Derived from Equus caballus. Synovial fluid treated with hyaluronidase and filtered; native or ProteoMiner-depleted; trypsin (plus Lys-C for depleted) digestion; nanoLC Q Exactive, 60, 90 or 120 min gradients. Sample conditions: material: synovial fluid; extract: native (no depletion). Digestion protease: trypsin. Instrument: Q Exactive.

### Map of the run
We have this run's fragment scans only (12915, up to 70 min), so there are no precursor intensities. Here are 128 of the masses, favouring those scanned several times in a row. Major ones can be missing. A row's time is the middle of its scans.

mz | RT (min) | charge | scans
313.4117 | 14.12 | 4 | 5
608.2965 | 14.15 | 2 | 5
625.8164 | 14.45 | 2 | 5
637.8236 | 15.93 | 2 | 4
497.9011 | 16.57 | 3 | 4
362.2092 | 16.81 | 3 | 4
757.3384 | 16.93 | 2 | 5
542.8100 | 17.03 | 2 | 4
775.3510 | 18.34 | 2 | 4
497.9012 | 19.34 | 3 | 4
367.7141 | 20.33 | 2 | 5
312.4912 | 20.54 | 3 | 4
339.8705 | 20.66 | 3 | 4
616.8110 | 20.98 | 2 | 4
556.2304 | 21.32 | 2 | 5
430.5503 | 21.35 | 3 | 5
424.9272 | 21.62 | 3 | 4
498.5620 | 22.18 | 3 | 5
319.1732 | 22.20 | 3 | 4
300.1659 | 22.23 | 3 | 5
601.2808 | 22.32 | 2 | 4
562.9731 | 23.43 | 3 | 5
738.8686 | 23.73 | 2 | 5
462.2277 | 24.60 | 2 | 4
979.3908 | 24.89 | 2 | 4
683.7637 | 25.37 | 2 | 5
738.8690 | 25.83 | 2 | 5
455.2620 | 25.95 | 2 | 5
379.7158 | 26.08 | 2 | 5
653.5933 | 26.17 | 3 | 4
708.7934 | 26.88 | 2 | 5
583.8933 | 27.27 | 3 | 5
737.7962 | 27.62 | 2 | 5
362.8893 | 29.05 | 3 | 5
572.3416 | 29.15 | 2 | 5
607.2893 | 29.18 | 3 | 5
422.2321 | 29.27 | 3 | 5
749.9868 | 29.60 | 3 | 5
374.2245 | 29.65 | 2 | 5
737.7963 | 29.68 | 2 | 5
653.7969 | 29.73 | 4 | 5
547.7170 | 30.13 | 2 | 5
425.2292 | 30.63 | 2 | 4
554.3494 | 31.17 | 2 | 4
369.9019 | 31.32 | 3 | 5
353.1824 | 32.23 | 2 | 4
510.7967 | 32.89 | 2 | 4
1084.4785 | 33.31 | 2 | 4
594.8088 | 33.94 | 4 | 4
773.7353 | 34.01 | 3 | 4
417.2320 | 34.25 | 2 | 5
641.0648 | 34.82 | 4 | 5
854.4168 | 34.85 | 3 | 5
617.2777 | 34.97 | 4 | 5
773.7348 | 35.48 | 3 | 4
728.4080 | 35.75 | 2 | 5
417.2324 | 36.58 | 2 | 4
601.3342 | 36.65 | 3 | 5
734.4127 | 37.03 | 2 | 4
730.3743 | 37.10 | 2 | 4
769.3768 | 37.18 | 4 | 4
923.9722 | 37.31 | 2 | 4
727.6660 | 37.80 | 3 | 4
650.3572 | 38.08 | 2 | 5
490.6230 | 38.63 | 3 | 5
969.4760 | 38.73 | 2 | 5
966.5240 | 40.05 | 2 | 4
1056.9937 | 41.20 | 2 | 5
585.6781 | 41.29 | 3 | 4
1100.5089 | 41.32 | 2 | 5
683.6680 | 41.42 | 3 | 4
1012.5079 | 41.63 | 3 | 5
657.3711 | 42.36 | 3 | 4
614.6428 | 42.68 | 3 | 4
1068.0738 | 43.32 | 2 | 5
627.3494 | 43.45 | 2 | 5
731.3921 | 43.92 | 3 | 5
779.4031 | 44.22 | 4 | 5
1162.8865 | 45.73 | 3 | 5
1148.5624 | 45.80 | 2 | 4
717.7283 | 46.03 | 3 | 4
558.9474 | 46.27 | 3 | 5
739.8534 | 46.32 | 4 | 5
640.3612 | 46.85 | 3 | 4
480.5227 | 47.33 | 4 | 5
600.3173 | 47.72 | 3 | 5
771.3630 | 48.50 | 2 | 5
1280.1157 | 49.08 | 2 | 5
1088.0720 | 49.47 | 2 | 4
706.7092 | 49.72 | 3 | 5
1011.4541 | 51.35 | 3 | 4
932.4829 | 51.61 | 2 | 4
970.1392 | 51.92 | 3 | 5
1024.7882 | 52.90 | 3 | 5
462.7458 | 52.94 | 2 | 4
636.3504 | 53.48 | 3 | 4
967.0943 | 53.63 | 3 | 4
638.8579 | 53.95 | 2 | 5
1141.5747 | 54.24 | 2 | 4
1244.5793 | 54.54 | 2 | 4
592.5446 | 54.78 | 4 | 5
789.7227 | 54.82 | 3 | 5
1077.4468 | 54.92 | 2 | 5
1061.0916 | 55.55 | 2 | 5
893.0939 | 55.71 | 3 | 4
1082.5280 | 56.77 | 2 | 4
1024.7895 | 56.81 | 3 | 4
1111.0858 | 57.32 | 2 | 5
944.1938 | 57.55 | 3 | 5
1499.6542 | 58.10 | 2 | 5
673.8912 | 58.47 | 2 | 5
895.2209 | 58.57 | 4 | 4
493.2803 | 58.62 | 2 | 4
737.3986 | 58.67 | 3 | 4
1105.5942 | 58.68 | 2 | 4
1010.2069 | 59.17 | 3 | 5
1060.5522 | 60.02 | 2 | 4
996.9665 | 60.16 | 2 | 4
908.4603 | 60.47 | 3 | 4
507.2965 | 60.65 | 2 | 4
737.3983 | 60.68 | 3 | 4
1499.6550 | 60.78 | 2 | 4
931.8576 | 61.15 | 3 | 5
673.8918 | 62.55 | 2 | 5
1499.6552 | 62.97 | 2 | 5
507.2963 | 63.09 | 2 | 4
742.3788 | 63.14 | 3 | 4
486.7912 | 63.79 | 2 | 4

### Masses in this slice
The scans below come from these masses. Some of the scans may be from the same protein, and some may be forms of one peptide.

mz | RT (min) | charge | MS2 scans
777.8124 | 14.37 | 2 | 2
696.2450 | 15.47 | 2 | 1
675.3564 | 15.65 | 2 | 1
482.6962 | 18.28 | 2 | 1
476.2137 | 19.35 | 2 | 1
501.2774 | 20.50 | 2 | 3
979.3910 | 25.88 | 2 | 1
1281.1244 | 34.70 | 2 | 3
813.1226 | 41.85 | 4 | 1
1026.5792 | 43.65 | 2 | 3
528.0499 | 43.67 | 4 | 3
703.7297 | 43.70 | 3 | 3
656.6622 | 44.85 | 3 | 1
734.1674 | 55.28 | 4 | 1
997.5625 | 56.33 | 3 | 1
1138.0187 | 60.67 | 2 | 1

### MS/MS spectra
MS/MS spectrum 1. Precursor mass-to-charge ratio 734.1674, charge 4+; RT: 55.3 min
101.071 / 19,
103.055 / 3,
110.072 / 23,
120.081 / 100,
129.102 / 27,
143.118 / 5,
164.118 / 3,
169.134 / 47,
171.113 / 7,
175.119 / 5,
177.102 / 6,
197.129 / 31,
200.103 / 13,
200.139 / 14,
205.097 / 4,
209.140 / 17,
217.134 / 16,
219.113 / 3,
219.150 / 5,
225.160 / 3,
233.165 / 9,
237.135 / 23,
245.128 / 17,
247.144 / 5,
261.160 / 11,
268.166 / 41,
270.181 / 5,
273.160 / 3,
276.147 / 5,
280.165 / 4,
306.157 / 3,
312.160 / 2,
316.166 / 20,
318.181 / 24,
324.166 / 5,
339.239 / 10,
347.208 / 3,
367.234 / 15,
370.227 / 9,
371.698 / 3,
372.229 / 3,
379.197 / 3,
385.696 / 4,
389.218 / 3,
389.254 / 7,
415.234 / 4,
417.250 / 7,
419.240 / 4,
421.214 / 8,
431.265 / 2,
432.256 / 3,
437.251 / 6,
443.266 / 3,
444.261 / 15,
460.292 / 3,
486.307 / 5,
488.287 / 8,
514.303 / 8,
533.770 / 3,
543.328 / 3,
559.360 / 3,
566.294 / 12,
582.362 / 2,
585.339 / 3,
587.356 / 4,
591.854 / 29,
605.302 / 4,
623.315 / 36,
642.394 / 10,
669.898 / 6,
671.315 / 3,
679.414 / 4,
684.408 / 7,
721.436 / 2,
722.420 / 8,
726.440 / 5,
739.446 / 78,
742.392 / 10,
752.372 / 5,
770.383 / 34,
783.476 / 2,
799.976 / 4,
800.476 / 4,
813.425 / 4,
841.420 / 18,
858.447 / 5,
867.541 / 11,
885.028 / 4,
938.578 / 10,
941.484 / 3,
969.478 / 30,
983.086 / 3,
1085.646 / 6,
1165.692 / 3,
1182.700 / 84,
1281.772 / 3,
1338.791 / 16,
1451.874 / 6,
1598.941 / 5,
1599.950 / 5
Interpretation: HVSLEGFAQPVAVFLGVPFAKPPLGSLR
Match confidence: secure
Next best: none in contention
Source protein: a variant or close relative of Carboxylic ester hydrolase (LOC100050685, A0A9L0SFT5)
Matched peaks:
175.119 → y1 +R
432.256 → y4 +GSL
642.394 → y6 +PL
739.446 → y7 +P
370.227 → y7²⁺
867.541 → y8 +K
938.578 → y9 +A
1085.646 → y10 +F
543.328 → y10²⁺
1182.700 → y11 +P
591.854 → y11²⁺
1281.772 → y12 +V
1338.791 → y13 +G
669.898 → y13²⁺
1451.874 → y14 +L
726.440 → y14²⁺
1598.941 → y15 +F
799.976 → y15²⁺
885.028 → y17²⁺ +AV
983.086 → y19²⁺ +PV
237.135 → b2 +HV
324.166 → b3 +S
437.251 → b4 +L
566.294 → b5 +E
623.315 → b6 +G
312.160 → b6²⁺
770.383 → b7 +F
385.696 → b7²⁺
841.420 → b8 +A
421.214 → b8²⁺
969.478 → b9 +Q
533.770 → b10²⁺ +P
415.234 → y4-NH3
721.436 → y7-H2O
722.420 → y7-NH3
306.157 → b3-H2O
419.240 → b4-H2O
605.302 → b6-H2O
752.372 → b7-H2O
209.140 → a2
742.392 → a7
813.425 → a8
941.484 → a9
143.118 → int(VA-CO)
169.134 → int(PV-CO)
171.113 → int(VA)
177.102 → int(GF-CO)
197.129 → int(PV)
200.103 → int(AQ)
200.139 → int(AK)
205.097 → int(GF)
217.134 → int(PF-CO)
219.113 → int(FA)
219.150 → int(VF-CO)
233.165 → int(FL-CO)
245.128 → int(PF)
247.144 → int(VF)
261.160 → int(FL)
268.166 → int(PVA)
270.181 → int(VAV)
316.166 → int(PFA)
318.181 → int(AVF)
347.208 → int(FAK)
367.234 → int(PVAV)
417.250 → int(VAVF)
431.265 → int(AVFL)
444.261 → int(PFAK)
514.303 → int(PVAVF)
101.071 → Q immonium
110.072 → H immonium
120.081 → F immonium
800.476 → y15²⁺ 13C
1599.950 → y15 13C

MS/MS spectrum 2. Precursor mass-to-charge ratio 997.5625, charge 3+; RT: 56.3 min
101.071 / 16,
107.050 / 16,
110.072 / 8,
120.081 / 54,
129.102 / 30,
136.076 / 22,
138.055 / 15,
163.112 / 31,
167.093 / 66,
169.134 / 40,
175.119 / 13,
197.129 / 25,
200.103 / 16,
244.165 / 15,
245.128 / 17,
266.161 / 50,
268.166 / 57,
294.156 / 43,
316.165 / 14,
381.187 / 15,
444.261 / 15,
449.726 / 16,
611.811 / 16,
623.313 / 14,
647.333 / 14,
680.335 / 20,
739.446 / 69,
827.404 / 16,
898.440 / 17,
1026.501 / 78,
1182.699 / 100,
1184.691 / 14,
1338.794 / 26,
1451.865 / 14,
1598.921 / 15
Interpretation: (cam)-HVSLEGFAQPVAVFLGVPFAKPPLGSLR
Match confidence: uncertain
Next best: H(cam)VSLEGFAQPVAVFLGVPFAKPPLGSLR (outside chance)
The doubt is over which residue is modified.
Source protein: a variant or close relative of Carboxylic ester hydrolase (LOC100050685, A0A9L0SFT5), if the peptide is right
Matched peaks, taking the likeliest candidate:
175.119 → y1 +R
739.446 → y7
1182.699 → y11
1338.794 → y13 +GV
1451.865 → y14 +L
1184.691 → y23²⁺
294.156 → b2 +(cam)-HV
381.187 → b3 +S
623.313 → b5 +LE
680.335 → b6 +G
827.404 → b7 +F
898.440 → b8 +A
449.726 → b8²⁺
1026.501 → b9 +Q
611.811 → b11²⁺ +PV
647.333 → b12²⁺ +A
167.093 → a1
266.161 → a2
169.134 → int(PV-CO)
197.129 → int(PV)
200.103 → int(AQ)
245.128 → int(PF)
268.166 → int(PVA)
316.165 → int(PFA)
444.261 → int(PFAK)
101.071 → Q immonium
110.072 → H immonium
120.081 → F immonium

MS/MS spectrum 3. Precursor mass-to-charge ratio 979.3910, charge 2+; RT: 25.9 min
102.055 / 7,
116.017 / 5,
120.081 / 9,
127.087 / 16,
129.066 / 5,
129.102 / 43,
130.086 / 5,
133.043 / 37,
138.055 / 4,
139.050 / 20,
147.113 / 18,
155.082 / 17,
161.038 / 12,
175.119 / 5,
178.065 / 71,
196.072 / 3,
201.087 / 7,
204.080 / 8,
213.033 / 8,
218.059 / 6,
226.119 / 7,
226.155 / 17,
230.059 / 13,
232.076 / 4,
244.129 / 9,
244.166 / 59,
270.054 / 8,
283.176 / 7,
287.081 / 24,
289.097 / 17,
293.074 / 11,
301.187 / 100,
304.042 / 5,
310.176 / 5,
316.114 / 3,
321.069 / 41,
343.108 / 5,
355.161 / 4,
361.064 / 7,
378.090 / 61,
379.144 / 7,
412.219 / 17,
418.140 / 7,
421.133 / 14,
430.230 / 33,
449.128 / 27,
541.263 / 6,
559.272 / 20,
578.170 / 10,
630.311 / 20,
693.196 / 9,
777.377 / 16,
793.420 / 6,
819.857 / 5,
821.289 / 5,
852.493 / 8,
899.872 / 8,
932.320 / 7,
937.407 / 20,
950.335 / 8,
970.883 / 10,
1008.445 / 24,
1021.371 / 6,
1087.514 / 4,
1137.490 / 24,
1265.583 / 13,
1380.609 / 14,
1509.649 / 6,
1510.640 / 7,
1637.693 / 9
Interpretation: C(cam)C(cam)GAEDKEAC(cam)FAEEGPK
Match confidence: secure
Next best: none in contention
Source protein: a variant or close relative of Albumin (ALB, P35747)
Matched peaks:
147.113 → y1 +K
244.166 → y2 +P
301.187 → y3 +G
430.230 → y4 +E
559.272 → y5 +E
630.311 → y6 +A
777.377 → y7 +F
937.407 → y8 +C(cam)
1008.445 → y9 +A
1137.490 → y10 +E
1265.583 → y11 +K
1380.609 → y12 +D
1509.649 → y13 +E
321.069 → b2 +C(cam)C(cam)
378.090 → b3 +G
449.128 → b4 +A
578.170 → b5 +E
693.196 → b6 +D
821.289 → b7 +K
950.335 → b8 +E
1021.371 → b9 +A
129.102 → y1-H2O
130.086 → y1-NH3
226.155 → y2-H2O
283.176 → y3-H2O
412.219 → y4-H2O
541.263 → y5-H2O
932.320 → b8-H2O
133.043 → a1
293.074 → a2
421.133 → a4
970.883 → p-NH3²⁺
127.087 → int(GP-CO)
129.066 → int(GA)
155.082 → int(GP)
201.087 → int(AE)
204.080 → int(AC(cam)-CO)
218.059 → int(C(cam)G)
232.076 → int(AC(cam))
244.129 → int(DK)
289.097 → int(C(cam)GA)
316.114 → int(AED)
379.144 → int(AC(cam)F)
418.140 → int(C(cam)GAE)
102.055 → E immonium
120.081 → F immonium
1510.640 → y13 13C

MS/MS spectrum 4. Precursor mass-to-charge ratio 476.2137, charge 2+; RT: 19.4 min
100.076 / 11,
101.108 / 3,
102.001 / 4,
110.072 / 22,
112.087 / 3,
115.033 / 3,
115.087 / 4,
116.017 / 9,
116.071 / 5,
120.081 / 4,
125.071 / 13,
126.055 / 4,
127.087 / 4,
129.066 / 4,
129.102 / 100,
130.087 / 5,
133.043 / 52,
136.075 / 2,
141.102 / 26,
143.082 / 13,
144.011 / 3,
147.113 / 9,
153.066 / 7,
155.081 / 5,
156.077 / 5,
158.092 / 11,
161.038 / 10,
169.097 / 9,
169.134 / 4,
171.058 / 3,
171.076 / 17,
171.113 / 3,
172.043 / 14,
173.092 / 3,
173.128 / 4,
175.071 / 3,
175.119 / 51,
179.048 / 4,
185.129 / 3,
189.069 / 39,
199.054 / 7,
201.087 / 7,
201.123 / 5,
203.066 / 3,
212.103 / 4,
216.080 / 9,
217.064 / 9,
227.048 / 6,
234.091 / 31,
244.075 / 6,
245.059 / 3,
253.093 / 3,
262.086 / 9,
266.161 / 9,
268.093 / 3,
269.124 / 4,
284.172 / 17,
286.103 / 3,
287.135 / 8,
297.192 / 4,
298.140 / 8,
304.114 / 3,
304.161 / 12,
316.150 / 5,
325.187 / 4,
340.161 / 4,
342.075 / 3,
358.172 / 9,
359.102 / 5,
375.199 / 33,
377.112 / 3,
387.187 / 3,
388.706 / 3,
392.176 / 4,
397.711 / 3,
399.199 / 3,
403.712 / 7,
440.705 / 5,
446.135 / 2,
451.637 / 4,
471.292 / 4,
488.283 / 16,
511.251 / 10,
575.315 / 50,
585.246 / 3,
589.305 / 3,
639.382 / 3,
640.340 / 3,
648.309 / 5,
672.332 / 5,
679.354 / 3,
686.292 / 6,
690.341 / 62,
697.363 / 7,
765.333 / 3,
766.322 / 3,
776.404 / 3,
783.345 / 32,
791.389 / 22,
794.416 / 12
Interpretation: C(cam)TDSLAER
Match confidence: secure
Next best: none in contention
Source protein: Albumin (ALB, P35747)
Matched peaks:
175.119 → y1 +R
304.161 → y2 +E
375.199 → y3 +A
488.283 → y4 +L
575.315 → y5 +S
690.341 → y6 +D
791.389 → y7 +T
262.086 → b2 +C(cam)T
377.112 → b3 +D
158.092 → y1-NH3
287.135 → y2-NH3
358.172 → y3-NH3
672.332 → y6-H2O
244.075 → b2-H2O
359.102 → b3-H2O
446.135 → b4-H2O
133.043 → a1
234.091 → a2
286.103 → int(TDS-H2O)
298.140 → int(DSL-H2O)
304.114 → int(TDS)
316.150 → int(DSL)
387.187 → int(DSLA)
112.087 → R-NH3 immonium

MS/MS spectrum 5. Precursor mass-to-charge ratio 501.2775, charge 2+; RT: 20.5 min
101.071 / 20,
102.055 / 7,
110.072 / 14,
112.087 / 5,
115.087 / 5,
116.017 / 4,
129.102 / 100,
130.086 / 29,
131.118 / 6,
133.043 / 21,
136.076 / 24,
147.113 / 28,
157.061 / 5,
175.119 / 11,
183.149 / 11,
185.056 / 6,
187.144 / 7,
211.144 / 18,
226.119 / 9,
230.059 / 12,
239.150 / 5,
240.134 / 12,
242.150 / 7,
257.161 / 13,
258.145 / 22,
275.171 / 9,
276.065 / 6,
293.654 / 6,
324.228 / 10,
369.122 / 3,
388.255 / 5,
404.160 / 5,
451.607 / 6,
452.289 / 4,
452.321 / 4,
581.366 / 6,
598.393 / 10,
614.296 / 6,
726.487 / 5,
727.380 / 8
Interpretation: C(cam)DKPLLQK
Match confidence: secure
Next best: none in contention
Source protein: Albumin (ALB, P35747)
Matched peaks:
147.113 → y1 +K
275.171 → y2 +Q
388.255 → y3 +L
598.393 → y5 +PL
726.487 → y6 +K
276.065 → b2 +C(cam)D
404.160 → b3 +K
614.296 → b5 +PL
727.380 → b6 +L
129.102 → y1-H2O
130.086 → y1-NH3
257.161 → y2-H2O
258.145 → y2-NH3
581.366 → y5-NH3
133.043 → a1
324.228 → int(PLL)
452.289 → int(PLLQ)
452.321 → int(KPLL)
101.071 → Q immonium

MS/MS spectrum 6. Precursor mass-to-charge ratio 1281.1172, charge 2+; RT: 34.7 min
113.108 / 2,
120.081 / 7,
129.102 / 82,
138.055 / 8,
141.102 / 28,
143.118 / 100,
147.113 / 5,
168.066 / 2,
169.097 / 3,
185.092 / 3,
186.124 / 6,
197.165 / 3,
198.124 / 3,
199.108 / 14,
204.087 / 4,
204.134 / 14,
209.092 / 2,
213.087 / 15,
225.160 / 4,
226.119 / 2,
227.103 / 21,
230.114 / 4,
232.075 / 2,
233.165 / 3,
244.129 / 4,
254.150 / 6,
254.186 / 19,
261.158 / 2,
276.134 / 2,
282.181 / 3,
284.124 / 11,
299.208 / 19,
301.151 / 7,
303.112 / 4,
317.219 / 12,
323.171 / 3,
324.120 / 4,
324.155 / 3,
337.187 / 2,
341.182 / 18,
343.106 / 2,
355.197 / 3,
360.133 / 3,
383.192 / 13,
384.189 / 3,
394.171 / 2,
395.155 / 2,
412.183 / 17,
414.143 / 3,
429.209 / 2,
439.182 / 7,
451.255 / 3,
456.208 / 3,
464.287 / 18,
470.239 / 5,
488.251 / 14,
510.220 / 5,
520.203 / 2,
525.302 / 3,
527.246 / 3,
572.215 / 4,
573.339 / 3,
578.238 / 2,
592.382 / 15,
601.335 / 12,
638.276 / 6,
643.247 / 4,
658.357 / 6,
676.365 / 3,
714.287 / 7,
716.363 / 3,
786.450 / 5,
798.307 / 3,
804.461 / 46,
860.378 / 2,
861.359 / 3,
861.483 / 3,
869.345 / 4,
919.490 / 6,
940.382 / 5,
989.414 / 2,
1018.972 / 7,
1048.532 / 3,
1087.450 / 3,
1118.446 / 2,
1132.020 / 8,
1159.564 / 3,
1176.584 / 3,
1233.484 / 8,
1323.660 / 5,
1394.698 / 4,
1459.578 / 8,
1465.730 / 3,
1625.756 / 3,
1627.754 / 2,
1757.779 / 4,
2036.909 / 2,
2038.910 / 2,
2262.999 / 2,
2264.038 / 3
Interpretation: (cam)-LKPEPDAQC(cam)AAFQEDPDKFLGK
Match confidence: uncertain
Next best: LK(cam)PEPDAQC(cam)AAFQEDPDKFLGK (outside chance)
The doubt is over which residue is modified.
Source protein: Albumin (ALB, P35747), if the peptide is right
Matched peaks, taking the likeliest candidate:
147.113 → y1 +K
204.134 → y2 +G
317.219 → y3 +L
464.287 → y4 +F
592.382 → y5 +K
804.461 → y7 +PD
919.490 → y8 +D
1048.532 → y9 +E
1176.584 → y10 +Q
1323.660 → y11 +F
1394.698 → y12 +A
1465.730 → y13 +A
1625.756 → y14 +C(cam)
1018.972 → y18²⁺
1132.020 → y20²⁺ +PE
299.208 → b2 +(cam)-LK
525.302 → b4 +PE
1757.779 → b15
129.102 → y1-H2O
186.124 → y2-H2O
786.450 → y7-H2O
1159.564 → y10-NH3
282.181 → b2-NH3
143.118 → a1
284.124 → int(PDA)
303.112 → int(C(cam)AA)
324.155 → int(PEP)
337.187 → int(KPE-H2O)
341.182 → int(PDK)
355.197 → int(KPE)
360.133 → int(AQC(cam))
412.183 → int(PDAQ)
439.182 → int(PEPD)
456.208 → int(DPDK)
488.251 → int(PDKF)
510.220 → int(PEPDA)
520.203 → int(FQED)
572.215 → int(PDAQC(cam))
601.335 → int(PDKFL)
638.276 → int(PEPDAQ)
643.247 → int(PDAQC(cam)A)
658.357 → int(PDKFLG)
120.081 → F immonium

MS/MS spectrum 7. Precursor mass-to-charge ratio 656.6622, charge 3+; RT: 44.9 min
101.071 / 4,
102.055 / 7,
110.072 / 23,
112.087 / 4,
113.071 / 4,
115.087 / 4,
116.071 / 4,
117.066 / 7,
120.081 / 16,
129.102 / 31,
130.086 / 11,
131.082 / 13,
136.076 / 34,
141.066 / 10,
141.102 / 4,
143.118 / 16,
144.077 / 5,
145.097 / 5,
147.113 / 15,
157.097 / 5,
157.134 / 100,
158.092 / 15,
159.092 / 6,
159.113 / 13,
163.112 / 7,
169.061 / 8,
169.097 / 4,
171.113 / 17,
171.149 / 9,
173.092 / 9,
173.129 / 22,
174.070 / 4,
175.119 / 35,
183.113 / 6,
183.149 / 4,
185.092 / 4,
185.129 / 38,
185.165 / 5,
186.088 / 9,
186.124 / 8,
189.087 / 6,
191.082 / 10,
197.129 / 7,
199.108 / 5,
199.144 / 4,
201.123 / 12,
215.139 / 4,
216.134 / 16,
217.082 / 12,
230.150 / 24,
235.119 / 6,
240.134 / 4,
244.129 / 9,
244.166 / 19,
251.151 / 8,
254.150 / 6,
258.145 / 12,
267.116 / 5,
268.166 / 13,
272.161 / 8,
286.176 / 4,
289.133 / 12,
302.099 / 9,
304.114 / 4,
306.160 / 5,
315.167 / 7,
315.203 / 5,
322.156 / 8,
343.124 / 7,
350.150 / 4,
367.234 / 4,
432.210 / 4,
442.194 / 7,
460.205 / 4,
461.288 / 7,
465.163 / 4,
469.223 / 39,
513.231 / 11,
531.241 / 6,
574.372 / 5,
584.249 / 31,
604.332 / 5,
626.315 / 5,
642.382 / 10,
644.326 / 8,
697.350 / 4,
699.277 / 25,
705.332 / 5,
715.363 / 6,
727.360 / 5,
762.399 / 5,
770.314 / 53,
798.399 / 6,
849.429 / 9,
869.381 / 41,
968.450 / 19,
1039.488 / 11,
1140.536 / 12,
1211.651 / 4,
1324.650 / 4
Interpretation: AISESGVALTAVVADDYMR
Match confidence: secure
Next best: none in contention
Source protein: Carboxylic ester hydrolase (LOC100050685, A0A9L0SFT5)
Matched peaks:
175.119 → y1 +R
306.160 → y2 +M
469.223 → y3 +Y
584.249 → y4 +D
699.277 → y5 +D
770.314 → y6 +A
869.381 → y7 +V
968.450 → y8 +V
1039.488 → y9 +A
1140.536 → y10 +T
1324.650 → y12 +AL
185.129 → b2 +AI
272.161 → b3 +S
644.326 → b7
715.363 → b8 +A
158.092 → y1-NH3
289.133 → y2-NH3
254.150 → b3-H2O
626.315 → b7-H2O
697.350 → b8-H2O
157.134 → a2
244.166 → a3
129.102 → int(GV-CO)
143.118 → int(VA-CO)
145.097 → int(TA-CO)
157.097 → int(GV)
171.113 → int(VA)
171.149 → int(VV-CO)
173.092 → int(TA)
173.129 → int(IS-CO)
183.113 → int(IS-H2O)
189.087 → int(SE-CO)
197.129 → int(LT-H2O)
199.144 → int(VV)
201.123 → int(IS)
215.139 → int(LT)
217.082 → int(SE)
244.129 → int(SGV)
268.166 → int(ALT-H2O)
286.176 → int(ALT)
302.099 → int(ADD)
304.114 → int(SES)
315.167 → int(SGVA)
465.163 → int(ADDY)
102.055 → E immonium
112.087 → R-NH3 immonium
136.076 → Y immonium

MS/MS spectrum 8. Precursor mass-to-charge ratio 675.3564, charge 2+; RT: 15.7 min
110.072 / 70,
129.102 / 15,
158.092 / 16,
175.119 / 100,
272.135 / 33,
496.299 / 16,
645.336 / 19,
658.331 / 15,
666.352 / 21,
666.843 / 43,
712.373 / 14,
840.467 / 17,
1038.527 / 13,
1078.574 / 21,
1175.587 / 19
Interpretation: RDTHKSEIAHR
Match confidence: secure
Next best: none in contention
Source protein: Albumin (ALB, P35747)
Matched peaks:
175.119 → y1 +R
496.299 → y4 +IAH
712.373 → y6 +SE
840.467 → y7 +K
1078.574 → y9 +TH
272.135 → b2 +RD
1038.527 → b9
1175.587 → b10 +H
158.092 → y1-NH3
666.352 → p-H2O²⁺
666.843 → p-NH3²⁺
110.072 → H immonium

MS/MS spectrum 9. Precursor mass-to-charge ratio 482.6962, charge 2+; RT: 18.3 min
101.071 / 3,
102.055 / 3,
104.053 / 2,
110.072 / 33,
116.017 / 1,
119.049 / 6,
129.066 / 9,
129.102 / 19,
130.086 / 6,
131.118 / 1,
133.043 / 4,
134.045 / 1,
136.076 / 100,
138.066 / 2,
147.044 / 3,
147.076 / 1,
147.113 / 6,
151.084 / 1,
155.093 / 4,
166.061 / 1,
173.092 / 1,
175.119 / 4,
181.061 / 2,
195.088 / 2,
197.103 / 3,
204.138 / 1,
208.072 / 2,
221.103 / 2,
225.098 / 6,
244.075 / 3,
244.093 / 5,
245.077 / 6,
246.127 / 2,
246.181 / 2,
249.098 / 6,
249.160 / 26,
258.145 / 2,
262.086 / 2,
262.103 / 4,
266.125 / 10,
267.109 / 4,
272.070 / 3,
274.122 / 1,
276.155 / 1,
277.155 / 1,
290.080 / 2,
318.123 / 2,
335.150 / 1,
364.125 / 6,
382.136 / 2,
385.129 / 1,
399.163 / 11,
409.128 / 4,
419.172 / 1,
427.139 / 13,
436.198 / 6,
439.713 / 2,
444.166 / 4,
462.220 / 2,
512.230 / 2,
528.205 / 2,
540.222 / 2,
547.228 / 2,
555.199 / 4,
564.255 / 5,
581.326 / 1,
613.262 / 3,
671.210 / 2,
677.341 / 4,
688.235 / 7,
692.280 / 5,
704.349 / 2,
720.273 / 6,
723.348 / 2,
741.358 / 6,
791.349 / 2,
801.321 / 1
Interpretation: YIC(cam)EHQD
Match confidence: probable
Next best: none in contention
Source protein: Albumin (ALB, P35747)
Matched peaks:
134.045 → y1 +D
262.103 → y2 +Q
399.163 → y3 +H
528.205 → y4 +E
688.235 → y5 +C(cam)
801.321 → y6 +I
277.155 → b2 +YI
244.093 → y2-H2O
245.077 → y2-NH3
382.136 → y3-NH3
671.210 → y5-NH3
419.172 → b3-H2O
249.160 → a2
246.127 → int(IC(cam)-CO)
249.098 → int(EH-H2O)
262.086 → int(C(cam)E-CO)
266.125 → int(HQ)
267.109 → int(EH)
272.070 → int(C(cam)E-H2O)
274.122 → int(IC(cam))
290.080 → int(C(cam)E)
409.128 → int(C(cam)EH-H2O)
427.139 → int(C(cam)EH)
540.222 → int(IC(cam)EH)
555.199 → int(C(cam)EHQ)
101.071 → Q immonium
102.055 → E immonium
110.072 → H immonium
133.043 → C(cam) immonium
136.076 → Y immonium

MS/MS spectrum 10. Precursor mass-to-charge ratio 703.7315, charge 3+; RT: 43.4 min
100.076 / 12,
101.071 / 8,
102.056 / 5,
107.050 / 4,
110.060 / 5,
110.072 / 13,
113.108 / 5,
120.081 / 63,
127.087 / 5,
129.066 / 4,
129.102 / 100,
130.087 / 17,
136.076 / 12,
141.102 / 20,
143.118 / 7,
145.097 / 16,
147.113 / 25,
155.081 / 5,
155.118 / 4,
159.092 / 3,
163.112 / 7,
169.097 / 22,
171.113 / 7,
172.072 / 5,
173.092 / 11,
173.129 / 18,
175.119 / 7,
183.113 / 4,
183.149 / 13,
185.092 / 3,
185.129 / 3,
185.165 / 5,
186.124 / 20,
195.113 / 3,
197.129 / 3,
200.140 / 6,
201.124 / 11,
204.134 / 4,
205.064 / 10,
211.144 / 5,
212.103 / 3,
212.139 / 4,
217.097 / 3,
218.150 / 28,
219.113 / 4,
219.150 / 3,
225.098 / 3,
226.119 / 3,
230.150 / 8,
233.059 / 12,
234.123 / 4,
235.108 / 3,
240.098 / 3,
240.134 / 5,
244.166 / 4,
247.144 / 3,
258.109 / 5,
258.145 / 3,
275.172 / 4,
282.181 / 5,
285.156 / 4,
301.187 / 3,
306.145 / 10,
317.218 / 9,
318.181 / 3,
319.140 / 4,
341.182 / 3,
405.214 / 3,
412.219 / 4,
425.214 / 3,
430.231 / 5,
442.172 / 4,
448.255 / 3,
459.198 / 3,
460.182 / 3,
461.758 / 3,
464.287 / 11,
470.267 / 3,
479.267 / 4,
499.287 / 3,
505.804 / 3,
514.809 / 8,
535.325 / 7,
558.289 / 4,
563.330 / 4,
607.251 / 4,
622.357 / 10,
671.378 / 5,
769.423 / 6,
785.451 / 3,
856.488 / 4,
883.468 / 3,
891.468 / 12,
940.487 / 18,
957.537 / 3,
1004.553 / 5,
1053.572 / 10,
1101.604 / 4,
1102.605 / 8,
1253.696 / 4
Interpretation: ATKEQLK(cam)TVLGNFSAFVAK
Match confidence: favoured
Next best: none in contention
Source protein: Albumin (ALB, P35747), if the peptide is right
Matched peaks:
147.113 → y1 +K
218.150 → y2 +A
317.218 → y3 +V
464.287 → y4 +F
535.325 → y5 +A
622.357 → y6 +S
769.423 → y7 +F
883.468 → y8 +N
940.487 → y9 +G
1053.572 → y10 +L
1253.696 → y12 +TV
173.092 → b2 +AT
301.187 → b3 +K
430.231 → b4 +E
558.289 → b5 +Q
671.378 → b6 +L
856.488 → b7 +K(cam)
957.537 → b8 +T
479.267 → b8²⁺
129.102 → y1-H2O
130.087 → y1-NH3
200.140 → y2-H2O
201.124 → y2-NH3
155.081 → b2-H2O
412.219 → b4-H2O
470.267 → b8-H2O²⁺
145.097 → a2
285.156 → int(LGN)
306.145 → int(FSA)
318.181 → int(AFV)
319.140 → int(GNF)
405.214 → int(SAFV)
499.287 → int(KEQL)
101.071 → Q immonium
102.056 → E immonium
120.081 → F immonium

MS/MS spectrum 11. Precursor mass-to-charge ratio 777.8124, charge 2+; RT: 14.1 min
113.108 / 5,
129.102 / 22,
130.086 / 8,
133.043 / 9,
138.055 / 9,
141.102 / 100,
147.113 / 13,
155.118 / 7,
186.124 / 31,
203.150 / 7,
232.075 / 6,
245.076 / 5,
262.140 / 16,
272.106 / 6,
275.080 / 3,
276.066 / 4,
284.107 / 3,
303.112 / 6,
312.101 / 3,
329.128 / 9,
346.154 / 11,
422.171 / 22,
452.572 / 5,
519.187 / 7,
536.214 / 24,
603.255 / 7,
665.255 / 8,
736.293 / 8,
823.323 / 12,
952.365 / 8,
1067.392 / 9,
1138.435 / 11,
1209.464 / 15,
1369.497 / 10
Interpretation: (cam)-KC(cam)AADESAENC(cam)DK
Match confidence: probable
Next best: none in contention
Source protein: Albumin (ALB, P35747)
Matched peaks:
147.113 → y1 +K
262.140 → y2 +D
422.171 → y3 +C(cam)
536.214 → y4 +N
665.255 → y5 +E
736.293 → y6 +A
823.323 → y7 +S
952.365 → y8 +E
1067.392 → y9 +D
1138.435 → y10 +A
1209.464 → y11 +A
1369.497 → y12 +C(cam)
186.124 → b1 +(cam)-K
346.154 → b2 +C(cam)
603.255 → b5 +AAD
129.102 → y1-H2O
130.086 → y1-NH3
519.187 → y4-NH3
329.128 → b2-NH3
232.075 → int(C(cam)A)
245.076 → int(DE)
275.080 → int(NC(cam))
276.066 → int(C(cam)D)
303.112 → int(C(cam)AA)
133.043 → C(cam) immonium

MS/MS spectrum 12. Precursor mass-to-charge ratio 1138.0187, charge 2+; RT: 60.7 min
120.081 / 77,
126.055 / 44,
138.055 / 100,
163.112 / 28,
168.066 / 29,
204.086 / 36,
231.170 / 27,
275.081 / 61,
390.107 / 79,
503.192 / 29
Interpretation: NC(cam)DLFEEVGEYDFQNALIV
Match confidence: uncertain
Next best: none in contention
Source protein: Albumin (ALB, P35747), if the peptide is right
Matched peaks:
231.170 → y2 +IV
275.081 → b2 +NC(cam)
390.107 → b3 +D
503.192 → b4 +L
120.081 → F immonium

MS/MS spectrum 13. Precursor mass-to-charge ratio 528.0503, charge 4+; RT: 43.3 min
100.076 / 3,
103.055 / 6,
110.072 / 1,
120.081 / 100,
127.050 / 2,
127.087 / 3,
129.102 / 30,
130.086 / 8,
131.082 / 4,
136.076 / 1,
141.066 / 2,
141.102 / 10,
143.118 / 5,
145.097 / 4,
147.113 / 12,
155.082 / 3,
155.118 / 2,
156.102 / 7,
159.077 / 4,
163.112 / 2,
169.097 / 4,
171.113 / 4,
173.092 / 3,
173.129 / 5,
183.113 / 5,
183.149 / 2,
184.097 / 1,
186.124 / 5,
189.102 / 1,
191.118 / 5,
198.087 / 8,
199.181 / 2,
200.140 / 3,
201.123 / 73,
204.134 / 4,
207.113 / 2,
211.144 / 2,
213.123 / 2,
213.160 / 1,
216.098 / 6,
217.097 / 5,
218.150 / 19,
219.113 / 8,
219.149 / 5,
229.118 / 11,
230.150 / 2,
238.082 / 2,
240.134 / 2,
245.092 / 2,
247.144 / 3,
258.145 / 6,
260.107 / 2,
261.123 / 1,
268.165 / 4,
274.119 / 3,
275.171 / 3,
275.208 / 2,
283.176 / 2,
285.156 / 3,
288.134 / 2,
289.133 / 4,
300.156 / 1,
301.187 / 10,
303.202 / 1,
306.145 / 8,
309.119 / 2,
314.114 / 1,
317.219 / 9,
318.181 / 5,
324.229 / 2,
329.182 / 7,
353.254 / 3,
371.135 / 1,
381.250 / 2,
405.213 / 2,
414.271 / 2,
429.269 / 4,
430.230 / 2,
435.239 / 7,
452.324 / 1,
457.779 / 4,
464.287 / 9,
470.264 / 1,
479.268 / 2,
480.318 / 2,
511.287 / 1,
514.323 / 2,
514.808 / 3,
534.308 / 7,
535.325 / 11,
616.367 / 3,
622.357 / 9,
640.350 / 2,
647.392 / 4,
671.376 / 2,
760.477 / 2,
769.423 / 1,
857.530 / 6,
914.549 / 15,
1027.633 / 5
Interpretation: ATKEQLK(cam)TVLGNFSAFVAK
Match confidence: favoured
Next best: none in contention
Source protein: Albumin (ALB, P35747), if the peptide is right
Matched peaks:
147.113 → y1 +K
218.150 → y2 +A
317.219 → y3 +V
464.287 → y4 +F
535.325 → y5 +A
268.165 → y5²⁺
622.357 → y6 +S
769.423 → y7 +F
173.092 → b2 +AT
301.187 → b3 +K
430.230 → b4 +E
671.376 → b6 +QL
479.268 → b8²⁺ +K(cam)T
129.102 → y1-H2O
130.086 → y1-NH3
200.140 → y2-H2O
201.123 → y2-NH3
155.082 → b2-H2O
283.176 → b3-H2O
470.264 → b8-H2O²⁺
145.097 → a2
131.082 → int(SA-CO)
141.066 → int(SA-H2O)
143.118 → int(LG-CO)
159.077 → int(SA)
171.113 → int(LG)
191.118 → int(AF-CO)
213.160 → int(VL)
219.113 → int(AF)
219.149 → int(FV-CO)
230.150 → int(TK)
240.134 → int(KE-H2O)
247.144 → int(FV)
258.145 → int(KE)
285.156 → int(LGN)
288.134 → int(FSA-H2O)
306.145 → int(FSA)
318.181 → int(AFV)
405.213 → int(SAFV)
120.081 → F immonium

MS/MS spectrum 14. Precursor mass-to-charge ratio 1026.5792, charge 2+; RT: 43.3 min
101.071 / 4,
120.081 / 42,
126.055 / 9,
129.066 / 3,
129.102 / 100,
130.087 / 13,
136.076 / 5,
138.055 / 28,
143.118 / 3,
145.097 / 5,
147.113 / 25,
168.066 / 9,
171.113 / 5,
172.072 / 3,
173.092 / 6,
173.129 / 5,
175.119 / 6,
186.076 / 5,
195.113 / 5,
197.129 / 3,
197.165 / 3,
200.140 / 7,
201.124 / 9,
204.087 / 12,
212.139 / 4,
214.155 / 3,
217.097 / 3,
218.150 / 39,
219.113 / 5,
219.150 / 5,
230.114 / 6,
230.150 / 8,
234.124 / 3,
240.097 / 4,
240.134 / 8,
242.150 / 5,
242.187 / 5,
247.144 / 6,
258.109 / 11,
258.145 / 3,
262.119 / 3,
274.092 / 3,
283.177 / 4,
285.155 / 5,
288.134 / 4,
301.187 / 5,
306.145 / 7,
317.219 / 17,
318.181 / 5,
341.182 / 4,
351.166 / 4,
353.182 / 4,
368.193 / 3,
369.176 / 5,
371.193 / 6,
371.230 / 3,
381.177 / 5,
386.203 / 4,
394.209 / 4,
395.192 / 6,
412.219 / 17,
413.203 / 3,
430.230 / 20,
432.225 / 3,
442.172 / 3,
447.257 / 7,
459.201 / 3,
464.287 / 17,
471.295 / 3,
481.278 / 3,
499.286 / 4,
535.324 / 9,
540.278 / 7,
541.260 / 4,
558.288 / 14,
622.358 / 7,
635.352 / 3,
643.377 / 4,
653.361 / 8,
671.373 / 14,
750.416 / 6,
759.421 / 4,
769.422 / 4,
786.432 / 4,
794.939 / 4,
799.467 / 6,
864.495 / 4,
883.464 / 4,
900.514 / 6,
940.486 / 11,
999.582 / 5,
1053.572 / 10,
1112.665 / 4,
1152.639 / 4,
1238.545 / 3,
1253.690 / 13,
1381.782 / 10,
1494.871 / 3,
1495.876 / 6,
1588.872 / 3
Interpretation: ATKEQLKTVLGNFSAFVAK
Match confidence: secure
Next best: none in contention
Source protein: Albumin (ALB, P35747)
Matched peaks:
147.113 → y1 +K
218.150 → y2 +A
317.219 → y3 +V
464.287 → y4 +F
535.324 → y5 +A
622.358 → y6 +S
769.422 → y7 +F
883.464 → y8 +N
940.486 → y9 +G
1053.572 → y10 +L
1152.639 → y11 +V
1253.690 → y12 +T
1381.782 → y13 +K
1494.871 → y14 +L
173.092 → b2 +AT
301.187 → b3 +K
430.230 → b4 +E
558.288 → b5 +Q
671.373 → b6 +L
799.467 → b7 +K
900.514 → b8 +T
999.582 → b9 +V
1112.665 → b10 +L
759.421 → b14²⁺
1588.872 → b15 +A
794.939 → b15²⁺
129.102 → y1-H2O
130.087 → y1-NH3
200.140 → y2-H2O
201.124 → y2-NH3
447.257 → y4-NH3
283.177 → b3-H2O
412.219 → b4-H2O
413.203 → b4-NH3
540.278 → b5-H2O
541.260 → b5-NH3
653.361 → b6-H2O
750.416 → b14-H2O²⁺
786.432 → b15-NH3²⁺
145.097 → a2
643.377 → a6
143.118 → int(LG-CO)
171.113 → int(LG)
172.072 → int(GN)
212.139 → int(TK-H2O)
214.155 → int(QL-CO)
219.113 → int(AF)
219.150 → int(FV-CO)
230.114 → int(EQ-CO)
230.150 → int(TK)
234.124 → int(NF-CO)
240.097 → int(EQ-H2O)
240.134 → int(KE-H2O)
242.150 → int(QL)
242.187 → int(LK)
247.144 → int(FV)
258.109 → int(EQ)
258.145 → int(KE)
262.119 → int(NF)
285.155 → int(LGN)
288.134 → int(FSA-H2O)
306.145 → int(FSA)
318.181 → int(AFV)
353.182 → int(EQL-H2O)
368.193 → int(KEQ-H2O)
371.193 → int(EQL)
371.230 → int(TVLG)
386.203 → int(KEQ)
432.225 → int(LGNF)
471.295 → int(QLKT)
499.286 → int(KEQL)
101.071 → Q immonium
120.081 → F immonium
1495.876 → y14 13C

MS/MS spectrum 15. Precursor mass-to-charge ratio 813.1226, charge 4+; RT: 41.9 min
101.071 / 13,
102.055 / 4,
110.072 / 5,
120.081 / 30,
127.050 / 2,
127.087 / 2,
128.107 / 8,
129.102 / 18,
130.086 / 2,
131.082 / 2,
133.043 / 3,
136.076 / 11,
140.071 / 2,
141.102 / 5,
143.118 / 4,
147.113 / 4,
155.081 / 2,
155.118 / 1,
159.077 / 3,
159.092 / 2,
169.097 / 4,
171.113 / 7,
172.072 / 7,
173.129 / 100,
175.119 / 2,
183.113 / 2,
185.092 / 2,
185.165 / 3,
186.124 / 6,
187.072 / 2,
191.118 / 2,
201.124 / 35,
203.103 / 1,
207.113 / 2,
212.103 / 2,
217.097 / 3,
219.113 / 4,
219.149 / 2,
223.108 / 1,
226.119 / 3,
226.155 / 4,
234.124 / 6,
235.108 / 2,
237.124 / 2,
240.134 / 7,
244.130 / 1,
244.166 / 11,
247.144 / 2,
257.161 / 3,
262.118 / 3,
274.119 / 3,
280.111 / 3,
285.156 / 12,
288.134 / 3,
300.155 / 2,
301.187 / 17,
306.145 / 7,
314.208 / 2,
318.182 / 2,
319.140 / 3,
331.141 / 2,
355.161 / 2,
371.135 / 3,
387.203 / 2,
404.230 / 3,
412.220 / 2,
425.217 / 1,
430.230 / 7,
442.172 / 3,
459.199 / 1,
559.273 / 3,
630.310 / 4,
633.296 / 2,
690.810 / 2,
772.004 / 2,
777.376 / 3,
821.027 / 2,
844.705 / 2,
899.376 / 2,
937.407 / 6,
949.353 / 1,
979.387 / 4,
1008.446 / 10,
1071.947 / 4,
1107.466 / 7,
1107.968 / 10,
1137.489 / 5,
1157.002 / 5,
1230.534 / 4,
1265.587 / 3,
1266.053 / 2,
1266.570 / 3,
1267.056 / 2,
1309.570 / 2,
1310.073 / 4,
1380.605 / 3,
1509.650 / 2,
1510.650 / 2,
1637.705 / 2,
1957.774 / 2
Compared with scan 3, this peptide measures about 1291.69 Da heavier. Recurring here: that scan's y6, y7, y8, y9, y10, y11, y12 and y13.
Interpretation: TVLGNFSAFVAK(cam)C(cam)C(cam)GAEDKEAC(cam)FAEEGPK
Match confidence: probable
Next best: none in contention
Source protein: a variant or close relative of Albumin (ALB, P35747)
Matched peaks:
147.113 → y1 +K
244.166 → y2 +P
301.187 → y3 +G
430.230 → y4 +E
559.273 → y5 +E
630.310 → y6 +A
777.376 → y7 +F
937.407 → y8 +C(cam)
1008.446 → y9 +A
1137.489 → y10 +E
1265.587 → y11 +K
633.296 → y11²⁺
1380.605 → y12 +D
690.810 → y12²⁺
1509.650 → y13 +E
1637.705 → y15 +GA
899.376 → y16²⁺ +C(cam)
1957.774 → y17 +C(cam)
979.387 → y17²⁺
1071.947 → y18²⁺ +K(cam)
1107.466 → y19²⁺ +A
1157.002 → y20²⁺ +V
1230.534 → y21²⁺ +F
1266.053 → y22²⁺ +A
1309.570 → y23²⁺ +S
201.124 → b2 +TV
314.208 → b3 +L
129.102 → y1-H2O
130.086 → y1-NH3
226.155 → y2-H2O
412.220 → y4-H2O
183.113 → b2-H2O
173.129 → a2
127.087 → int(GP-CO)
131.082 → int(SA-CO)
143.118 → int(LG-CO)
155.081 → int(GP)
159.077 → int(SA)
171.113 → int(LG)
172.072 → int(GN)
187.072 → int(EG)
191.118 → int(AF-CO)
207.113 → int(FS-CO)
217.097 → int(FS-H2O)
219.113 → int(AF)
219.149 → int(FV-CO)
234.124 → int(NF-CO)
235.108 → int(FS)
244.130 → int(DK)
247.144 → int(FV)
257.161 → int(AK(cam))
262.118 → int(NF)
285.156 → int(LGN)
288.134 → int(FSA-H2O)
306.145 → int(FSA)
318.182 → int(AFV)
319.140 → int(GNF)
102.055 → E immonium
120.081 → F immonium
133.043 → C(cam) immonium
1107.968 → y19²⁺ 13C
1310.073 → y23²⁺ 13C
1510.650 → y13 13C

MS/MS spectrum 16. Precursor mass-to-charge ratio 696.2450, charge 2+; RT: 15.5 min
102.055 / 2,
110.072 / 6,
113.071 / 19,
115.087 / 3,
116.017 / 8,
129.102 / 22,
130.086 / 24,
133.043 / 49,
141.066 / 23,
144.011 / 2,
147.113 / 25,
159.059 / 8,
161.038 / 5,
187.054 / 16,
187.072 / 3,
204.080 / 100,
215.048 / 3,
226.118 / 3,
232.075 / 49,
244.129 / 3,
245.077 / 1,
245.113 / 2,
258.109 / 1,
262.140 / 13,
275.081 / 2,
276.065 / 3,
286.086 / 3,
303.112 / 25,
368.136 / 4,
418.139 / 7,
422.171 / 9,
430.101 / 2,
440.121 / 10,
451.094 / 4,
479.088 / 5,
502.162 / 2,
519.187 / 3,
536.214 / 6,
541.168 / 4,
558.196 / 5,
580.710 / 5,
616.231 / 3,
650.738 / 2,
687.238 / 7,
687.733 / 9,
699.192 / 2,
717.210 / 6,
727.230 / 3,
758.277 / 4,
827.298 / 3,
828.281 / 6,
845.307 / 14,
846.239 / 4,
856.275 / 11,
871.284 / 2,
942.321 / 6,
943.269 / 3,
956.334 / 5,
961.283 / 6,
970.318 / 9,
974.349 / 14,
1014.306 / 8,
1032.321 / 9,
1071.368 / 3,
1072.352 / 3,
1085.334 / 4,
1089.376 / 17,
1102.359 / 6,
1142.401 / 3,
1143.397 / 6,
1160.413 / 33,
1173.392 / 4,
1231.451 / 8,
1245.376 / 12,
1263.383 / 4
Against scan 11, the neutral mass is about 163.13 Da lighter. Shared peaks include that scan's y1, y2, y3 and y4.
Interpretation: C(cam)AADESAENC(cam)DK and a sodium ion in place of a proton (+21.982 Da), position not fixed by the fragments
Match confidence: probable
Next best: none in contention
Source protein: Albumin (ALB, P35747)
Matched peaks:
147.113 → y1 +K
262.140 → y2 +D
422.171 → y3 +C(cam)
536.214 → y4 +N
687.238 → y5 +E(na)
758.277 → y6 +A
845.307 → y7 +S
974.349 → y8 +E
1089.376 → y9 +D
1160.413 → y10 +A
580.710 → y10²⁺
1231.451 → y11 +A
616.231 → y11²⁺
232.075 → b2 +C(cam)A
303.112 → b3 +A
418.139 → b4 +D
856.275 → b8
970.318 → b9 +N
1245.376 → b11 +C(cam)D
129.102 → y1-H2O
130.086 → y1-NH3
244.129 → y2-H2O
245.113 → y2-NH3
519.187 → y4-NH3
827.298 → y7-H2O
828.281 → y7-NH3
956.334 → y8-H2O
1071.368 → y9-H2O
1072.352 → y9-NH3
1142.401 → y10-H2O
1143.397 → y10-NH3
133.043 → a1
204.080 → a2
942.321 → a9
687.733 → p-NH3²⁺
187.072 → int(AD)
245.077 → int(DE)
258.109 → int(AAD)
275.081 → int(NC(cam))
276.065 → int(C(cam)D)
102.055 → E immonium

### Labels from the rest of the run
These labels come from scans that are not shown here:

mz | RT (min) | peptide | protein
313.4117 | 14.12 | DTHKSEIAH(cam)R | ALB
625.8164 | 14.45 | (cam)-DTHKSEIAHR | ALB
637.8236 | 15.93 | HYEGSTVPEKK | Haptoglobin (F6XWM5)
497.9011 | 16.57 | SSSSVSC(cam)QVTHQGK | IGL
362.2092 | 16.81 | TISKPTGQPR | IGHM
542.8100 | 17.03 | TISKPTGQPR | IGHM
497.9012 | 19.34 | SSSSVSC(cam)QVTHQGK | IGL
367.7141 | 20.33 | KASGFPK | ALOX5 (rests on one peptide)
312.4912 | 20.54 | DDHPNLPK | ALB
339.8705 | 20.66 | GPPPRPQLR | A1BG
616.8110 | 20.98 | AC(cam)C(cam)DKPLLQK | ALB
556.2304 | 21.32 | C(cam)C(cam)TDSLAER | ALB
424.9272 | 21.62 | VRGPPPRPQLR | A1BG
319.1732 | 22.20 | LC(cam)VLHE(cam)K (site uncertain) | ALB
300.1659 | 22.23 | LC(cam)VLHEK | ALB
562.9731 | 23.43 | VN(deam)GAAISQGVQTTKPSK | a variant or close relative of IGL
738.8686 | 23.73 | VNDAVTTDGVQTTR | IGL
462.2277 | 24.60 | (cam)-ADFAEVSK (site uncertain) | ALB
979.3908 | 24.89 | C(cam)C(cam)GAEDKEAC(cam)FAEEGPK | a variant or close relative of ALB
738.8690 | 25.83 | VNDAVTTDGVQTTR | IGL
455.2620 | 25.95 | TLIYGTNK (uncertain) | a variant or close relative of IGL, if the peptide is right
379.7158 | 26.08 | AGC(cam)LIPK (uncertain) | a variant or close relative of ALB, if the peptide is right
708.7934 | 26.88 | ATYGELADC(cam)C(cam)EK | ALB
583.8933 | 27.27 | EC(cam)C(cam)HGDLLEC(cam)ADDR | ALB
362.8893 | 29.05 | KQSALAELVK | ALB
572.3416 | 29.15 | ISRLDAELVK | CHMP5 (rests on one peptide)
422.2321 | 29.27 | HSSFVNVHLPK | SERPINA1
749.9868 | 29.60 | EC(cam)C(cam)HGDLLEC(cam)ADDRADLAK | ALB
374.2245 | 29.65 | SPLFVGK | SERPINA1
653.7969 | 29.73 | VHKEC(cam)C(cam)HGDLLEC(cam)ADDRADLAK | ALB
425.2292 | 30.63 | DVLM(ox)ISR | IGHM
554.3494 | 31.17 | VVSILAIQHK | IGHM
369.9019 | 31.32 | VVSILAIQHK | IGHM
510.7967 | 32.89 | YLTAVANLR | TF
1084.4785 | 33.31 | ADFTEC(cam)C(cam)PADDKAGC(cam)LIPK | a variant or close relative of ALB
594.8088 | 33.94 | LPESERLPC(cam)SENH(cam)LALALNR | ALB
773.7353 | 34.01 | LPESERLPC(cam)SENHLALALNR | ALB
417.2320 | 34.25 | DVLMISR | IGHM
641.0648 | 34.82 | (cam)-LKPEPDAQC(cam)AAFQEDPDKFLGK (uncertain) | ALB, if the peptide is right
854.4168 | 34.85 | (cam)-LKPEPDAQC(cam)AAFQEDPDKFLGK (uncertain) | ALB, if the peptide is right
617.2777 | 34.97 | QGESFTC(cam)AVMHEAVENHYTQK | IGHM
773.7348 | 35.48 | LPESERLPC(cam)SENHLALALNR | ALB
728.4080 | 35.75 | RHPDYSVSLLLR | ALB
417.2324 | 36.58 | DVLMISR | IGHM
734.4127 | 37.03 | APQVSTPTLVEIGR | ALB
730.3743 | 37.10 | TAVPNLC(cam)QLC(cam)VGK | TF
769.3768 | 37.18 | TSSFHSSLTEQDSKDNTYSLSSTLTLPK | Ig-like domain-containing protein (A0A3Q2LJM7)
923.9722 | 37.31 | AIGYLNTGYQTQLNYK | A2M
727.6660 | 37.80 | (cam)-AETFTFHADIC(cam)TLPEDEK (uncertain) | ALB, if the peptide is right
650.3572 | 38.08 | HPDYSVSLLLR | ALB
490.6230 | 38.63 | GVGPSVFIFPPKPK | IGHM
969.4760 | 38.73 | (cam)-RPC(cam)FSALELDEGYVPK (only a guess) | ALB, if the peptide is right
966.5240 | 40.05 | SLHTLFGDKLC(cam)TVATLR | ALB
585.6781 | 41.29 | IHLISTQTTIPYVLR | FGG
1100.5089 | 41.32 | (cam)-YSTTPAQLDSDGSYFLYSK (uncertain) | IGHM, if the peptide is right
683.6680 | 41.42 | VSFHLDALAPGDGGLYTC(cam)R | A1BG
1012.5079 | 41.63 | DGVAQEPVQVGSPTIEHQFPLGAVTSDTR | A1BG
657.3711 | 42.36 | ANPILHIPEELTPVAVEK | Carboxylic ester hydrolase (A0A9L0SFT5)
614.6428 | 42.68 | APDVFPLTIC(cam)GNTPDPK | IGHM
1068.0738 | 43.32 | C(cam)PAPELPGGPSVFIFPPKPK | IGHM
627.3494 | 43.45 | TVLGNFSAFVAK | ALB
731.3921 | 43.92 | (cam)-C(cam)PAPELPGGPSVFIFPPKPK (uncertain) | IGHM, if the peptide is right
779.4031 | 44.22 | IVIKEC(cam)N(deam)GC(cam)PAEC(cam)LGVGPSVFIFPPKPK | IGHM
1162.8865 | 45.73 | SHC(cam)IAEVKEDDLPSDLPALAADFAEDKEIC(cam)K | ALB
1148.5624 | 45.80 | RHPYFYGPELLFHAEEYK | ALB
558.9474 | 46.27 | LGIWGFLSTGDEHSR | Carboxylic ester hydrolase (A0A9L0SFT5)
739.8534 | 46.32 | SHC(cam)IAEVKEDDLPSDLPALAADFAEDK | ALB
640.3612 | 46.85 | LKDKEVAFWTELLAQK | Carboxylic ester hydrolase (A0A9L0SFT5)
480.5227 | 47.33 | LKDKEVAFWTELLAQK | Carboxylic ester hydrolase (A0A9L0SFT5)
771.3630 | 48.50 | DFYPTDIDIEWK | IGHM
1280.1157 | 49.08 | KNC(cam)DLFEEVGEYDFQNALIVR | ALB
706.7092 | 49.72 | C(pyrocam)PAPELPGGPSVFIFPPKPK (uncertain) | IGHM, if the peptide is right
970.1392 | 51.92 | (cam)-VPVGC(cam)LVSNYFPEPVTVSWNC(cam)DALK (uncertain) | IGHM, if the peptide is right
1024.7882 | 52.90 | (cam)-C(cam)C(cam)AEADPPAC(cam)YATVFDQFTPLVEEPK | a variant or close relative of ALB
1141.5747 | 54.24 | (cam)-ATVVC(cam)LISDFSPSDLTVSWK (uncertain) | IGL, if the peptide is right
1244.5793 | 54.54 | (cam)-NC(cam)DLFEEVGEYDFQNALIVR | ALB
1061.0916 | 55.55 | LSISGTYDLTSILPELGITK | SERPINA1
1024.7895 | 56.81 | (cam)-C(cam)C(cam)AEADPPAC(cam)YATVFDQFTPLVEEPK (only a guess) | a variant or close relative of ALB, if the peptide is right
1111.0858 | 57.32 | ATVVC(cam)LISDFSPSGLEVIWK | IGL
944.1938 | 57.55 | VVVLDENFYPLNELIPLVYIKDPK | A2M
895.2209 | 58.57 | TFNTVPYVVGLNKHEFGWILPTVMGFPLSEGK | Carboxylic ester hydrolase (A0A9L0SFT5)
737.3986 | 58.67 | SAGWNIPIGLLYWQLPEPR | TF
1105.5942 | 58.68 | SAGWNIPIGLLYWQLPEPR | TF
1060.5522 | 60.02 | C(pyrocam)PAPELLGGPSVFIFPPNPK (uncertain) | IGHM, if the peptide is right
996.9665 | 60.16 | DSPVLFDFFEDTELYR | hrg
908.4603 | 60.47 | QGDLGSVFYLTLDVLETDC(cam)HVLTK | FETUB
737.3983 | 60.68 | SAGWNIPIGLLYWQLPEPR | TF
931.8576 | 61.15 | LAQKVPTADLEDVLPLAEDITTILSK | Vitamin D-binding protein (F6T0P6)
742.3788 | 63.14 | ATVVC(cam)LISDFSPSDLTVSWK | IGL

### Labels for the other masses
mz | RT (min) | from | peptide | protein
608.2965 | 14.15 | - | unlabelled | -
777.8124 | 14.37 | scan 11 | (cam)-KC(cam)AADESAENC(cam)DK | ALB
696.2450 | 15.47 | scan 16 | C(cam)AADESAENC(cam)DK plus a sodium ion in place of a proton (+21.982 Da), site not determined | ALB
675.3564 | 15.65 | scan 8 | RDTHKSEIAHR | ALB
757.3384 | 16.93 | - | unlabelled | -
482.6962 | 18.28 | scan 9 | YIC(cam)EHQD | ALB
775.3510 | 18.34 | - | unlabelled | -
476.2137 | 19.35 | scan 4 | C(cam)TDSLAER | ALB
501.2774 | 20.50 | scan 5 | C(cam)DKPLLQK | ALB
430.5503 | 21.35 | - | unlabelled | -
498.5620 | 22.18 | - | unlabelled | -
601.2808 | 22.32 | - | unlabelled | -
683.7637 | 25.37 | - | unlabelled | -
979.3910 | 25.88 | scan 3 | C(cam)C(cam)GAEDKEAC(cam)FAEEGPK | a variant or close relative of ALB
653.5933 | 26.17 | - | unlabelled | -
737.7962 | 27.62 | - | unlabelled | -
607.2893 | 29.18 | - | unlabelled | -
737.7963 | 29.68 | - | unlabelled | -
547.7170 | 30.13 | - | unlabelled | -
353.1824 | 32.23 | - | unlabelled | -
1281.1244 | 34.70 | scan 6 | (cam)-LKPEPDAQC(cam)AAFQEDPDKFLGK (only a guess) | ALB, if the peptide is right
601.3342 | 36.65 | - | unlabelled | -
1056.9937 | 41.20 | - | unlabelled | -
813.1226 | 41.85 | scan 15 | TVLGNFSAFVAK(cam)C(cam)C(cam)GAEDKEAC(cam)FAEEGPK | a variant or close relative of ALB
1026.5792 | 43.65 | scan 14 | ATKEQLKTVLGNFSAFVAK | ALB
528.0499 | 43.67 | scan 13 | ATKEQLK(cam)TVLGNFSAFVAK (uncertain) | ALB, if the peptide is right
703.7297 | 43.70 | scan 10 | ATKEQLK(cam)TVLGNFSAFVAK (uncertain) | ALB, if the peptide is right
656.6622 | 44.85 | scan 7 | AISESGVALTAVVADDYMR | Carboxylic ester hydrolase (A0A9L0SFT5)
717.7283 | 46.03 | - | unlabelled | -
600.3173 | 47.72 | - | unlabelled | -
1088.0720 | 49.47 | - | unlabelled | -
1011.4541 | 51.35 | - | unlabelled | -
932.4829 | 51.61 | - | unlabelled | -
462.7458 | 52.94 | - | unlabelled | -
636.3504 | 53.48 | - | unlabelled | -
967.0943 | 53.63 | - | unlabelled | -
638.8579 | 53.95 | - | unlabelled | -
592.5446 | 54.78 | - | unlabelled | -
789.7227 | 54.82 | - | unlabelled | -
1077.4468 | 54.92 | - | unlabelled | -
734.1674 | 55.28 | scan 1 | HVSLEGFAQPVAVFLGVPFAKPPLGSLR | a variant or close relative of Carboxylic ester hydrolase (A0A9L0SFT5)
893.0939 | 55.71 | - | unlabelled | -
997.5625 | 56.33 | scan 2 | (cam)-HVSLEGFAQPVAVFLGVPFAKPPLGSLR (only a guess) | a variant or close relative of Carboxylic ester hydrolase (A0A9L0SFT5), if the peptide is right
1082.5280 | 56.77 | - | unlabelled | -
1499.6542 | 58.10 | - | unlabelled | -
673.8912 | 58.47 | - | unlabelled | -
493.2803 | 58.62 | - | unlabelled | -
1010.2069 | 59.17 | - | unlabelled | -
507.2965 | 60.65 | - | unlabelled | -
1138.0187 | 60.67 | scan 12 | NC(cam)DLFEEVGEYDFQNALIV (uncertain) | ALB, if the peptide is right
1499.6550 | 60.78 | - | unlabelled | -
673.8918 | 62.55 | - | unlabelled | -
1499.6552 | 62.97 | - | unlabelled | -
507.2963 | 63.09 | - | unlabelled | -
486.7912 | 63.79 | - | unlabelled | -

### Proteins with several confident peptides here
- Scans 1 and 7: 2 peptides of Carboxylic ester hydrolase (LOC100050685, A0A9L0SFT5) or of its close relatives. Scan 2 may belong here too.
- Scans 3, 4, 5, 8, 9, 11, 14, 15 and 16: 9 peptides of Albumin (ALB, P35747) or of its close relatives. Scans 6, 10, 12 and 13 may belong here too.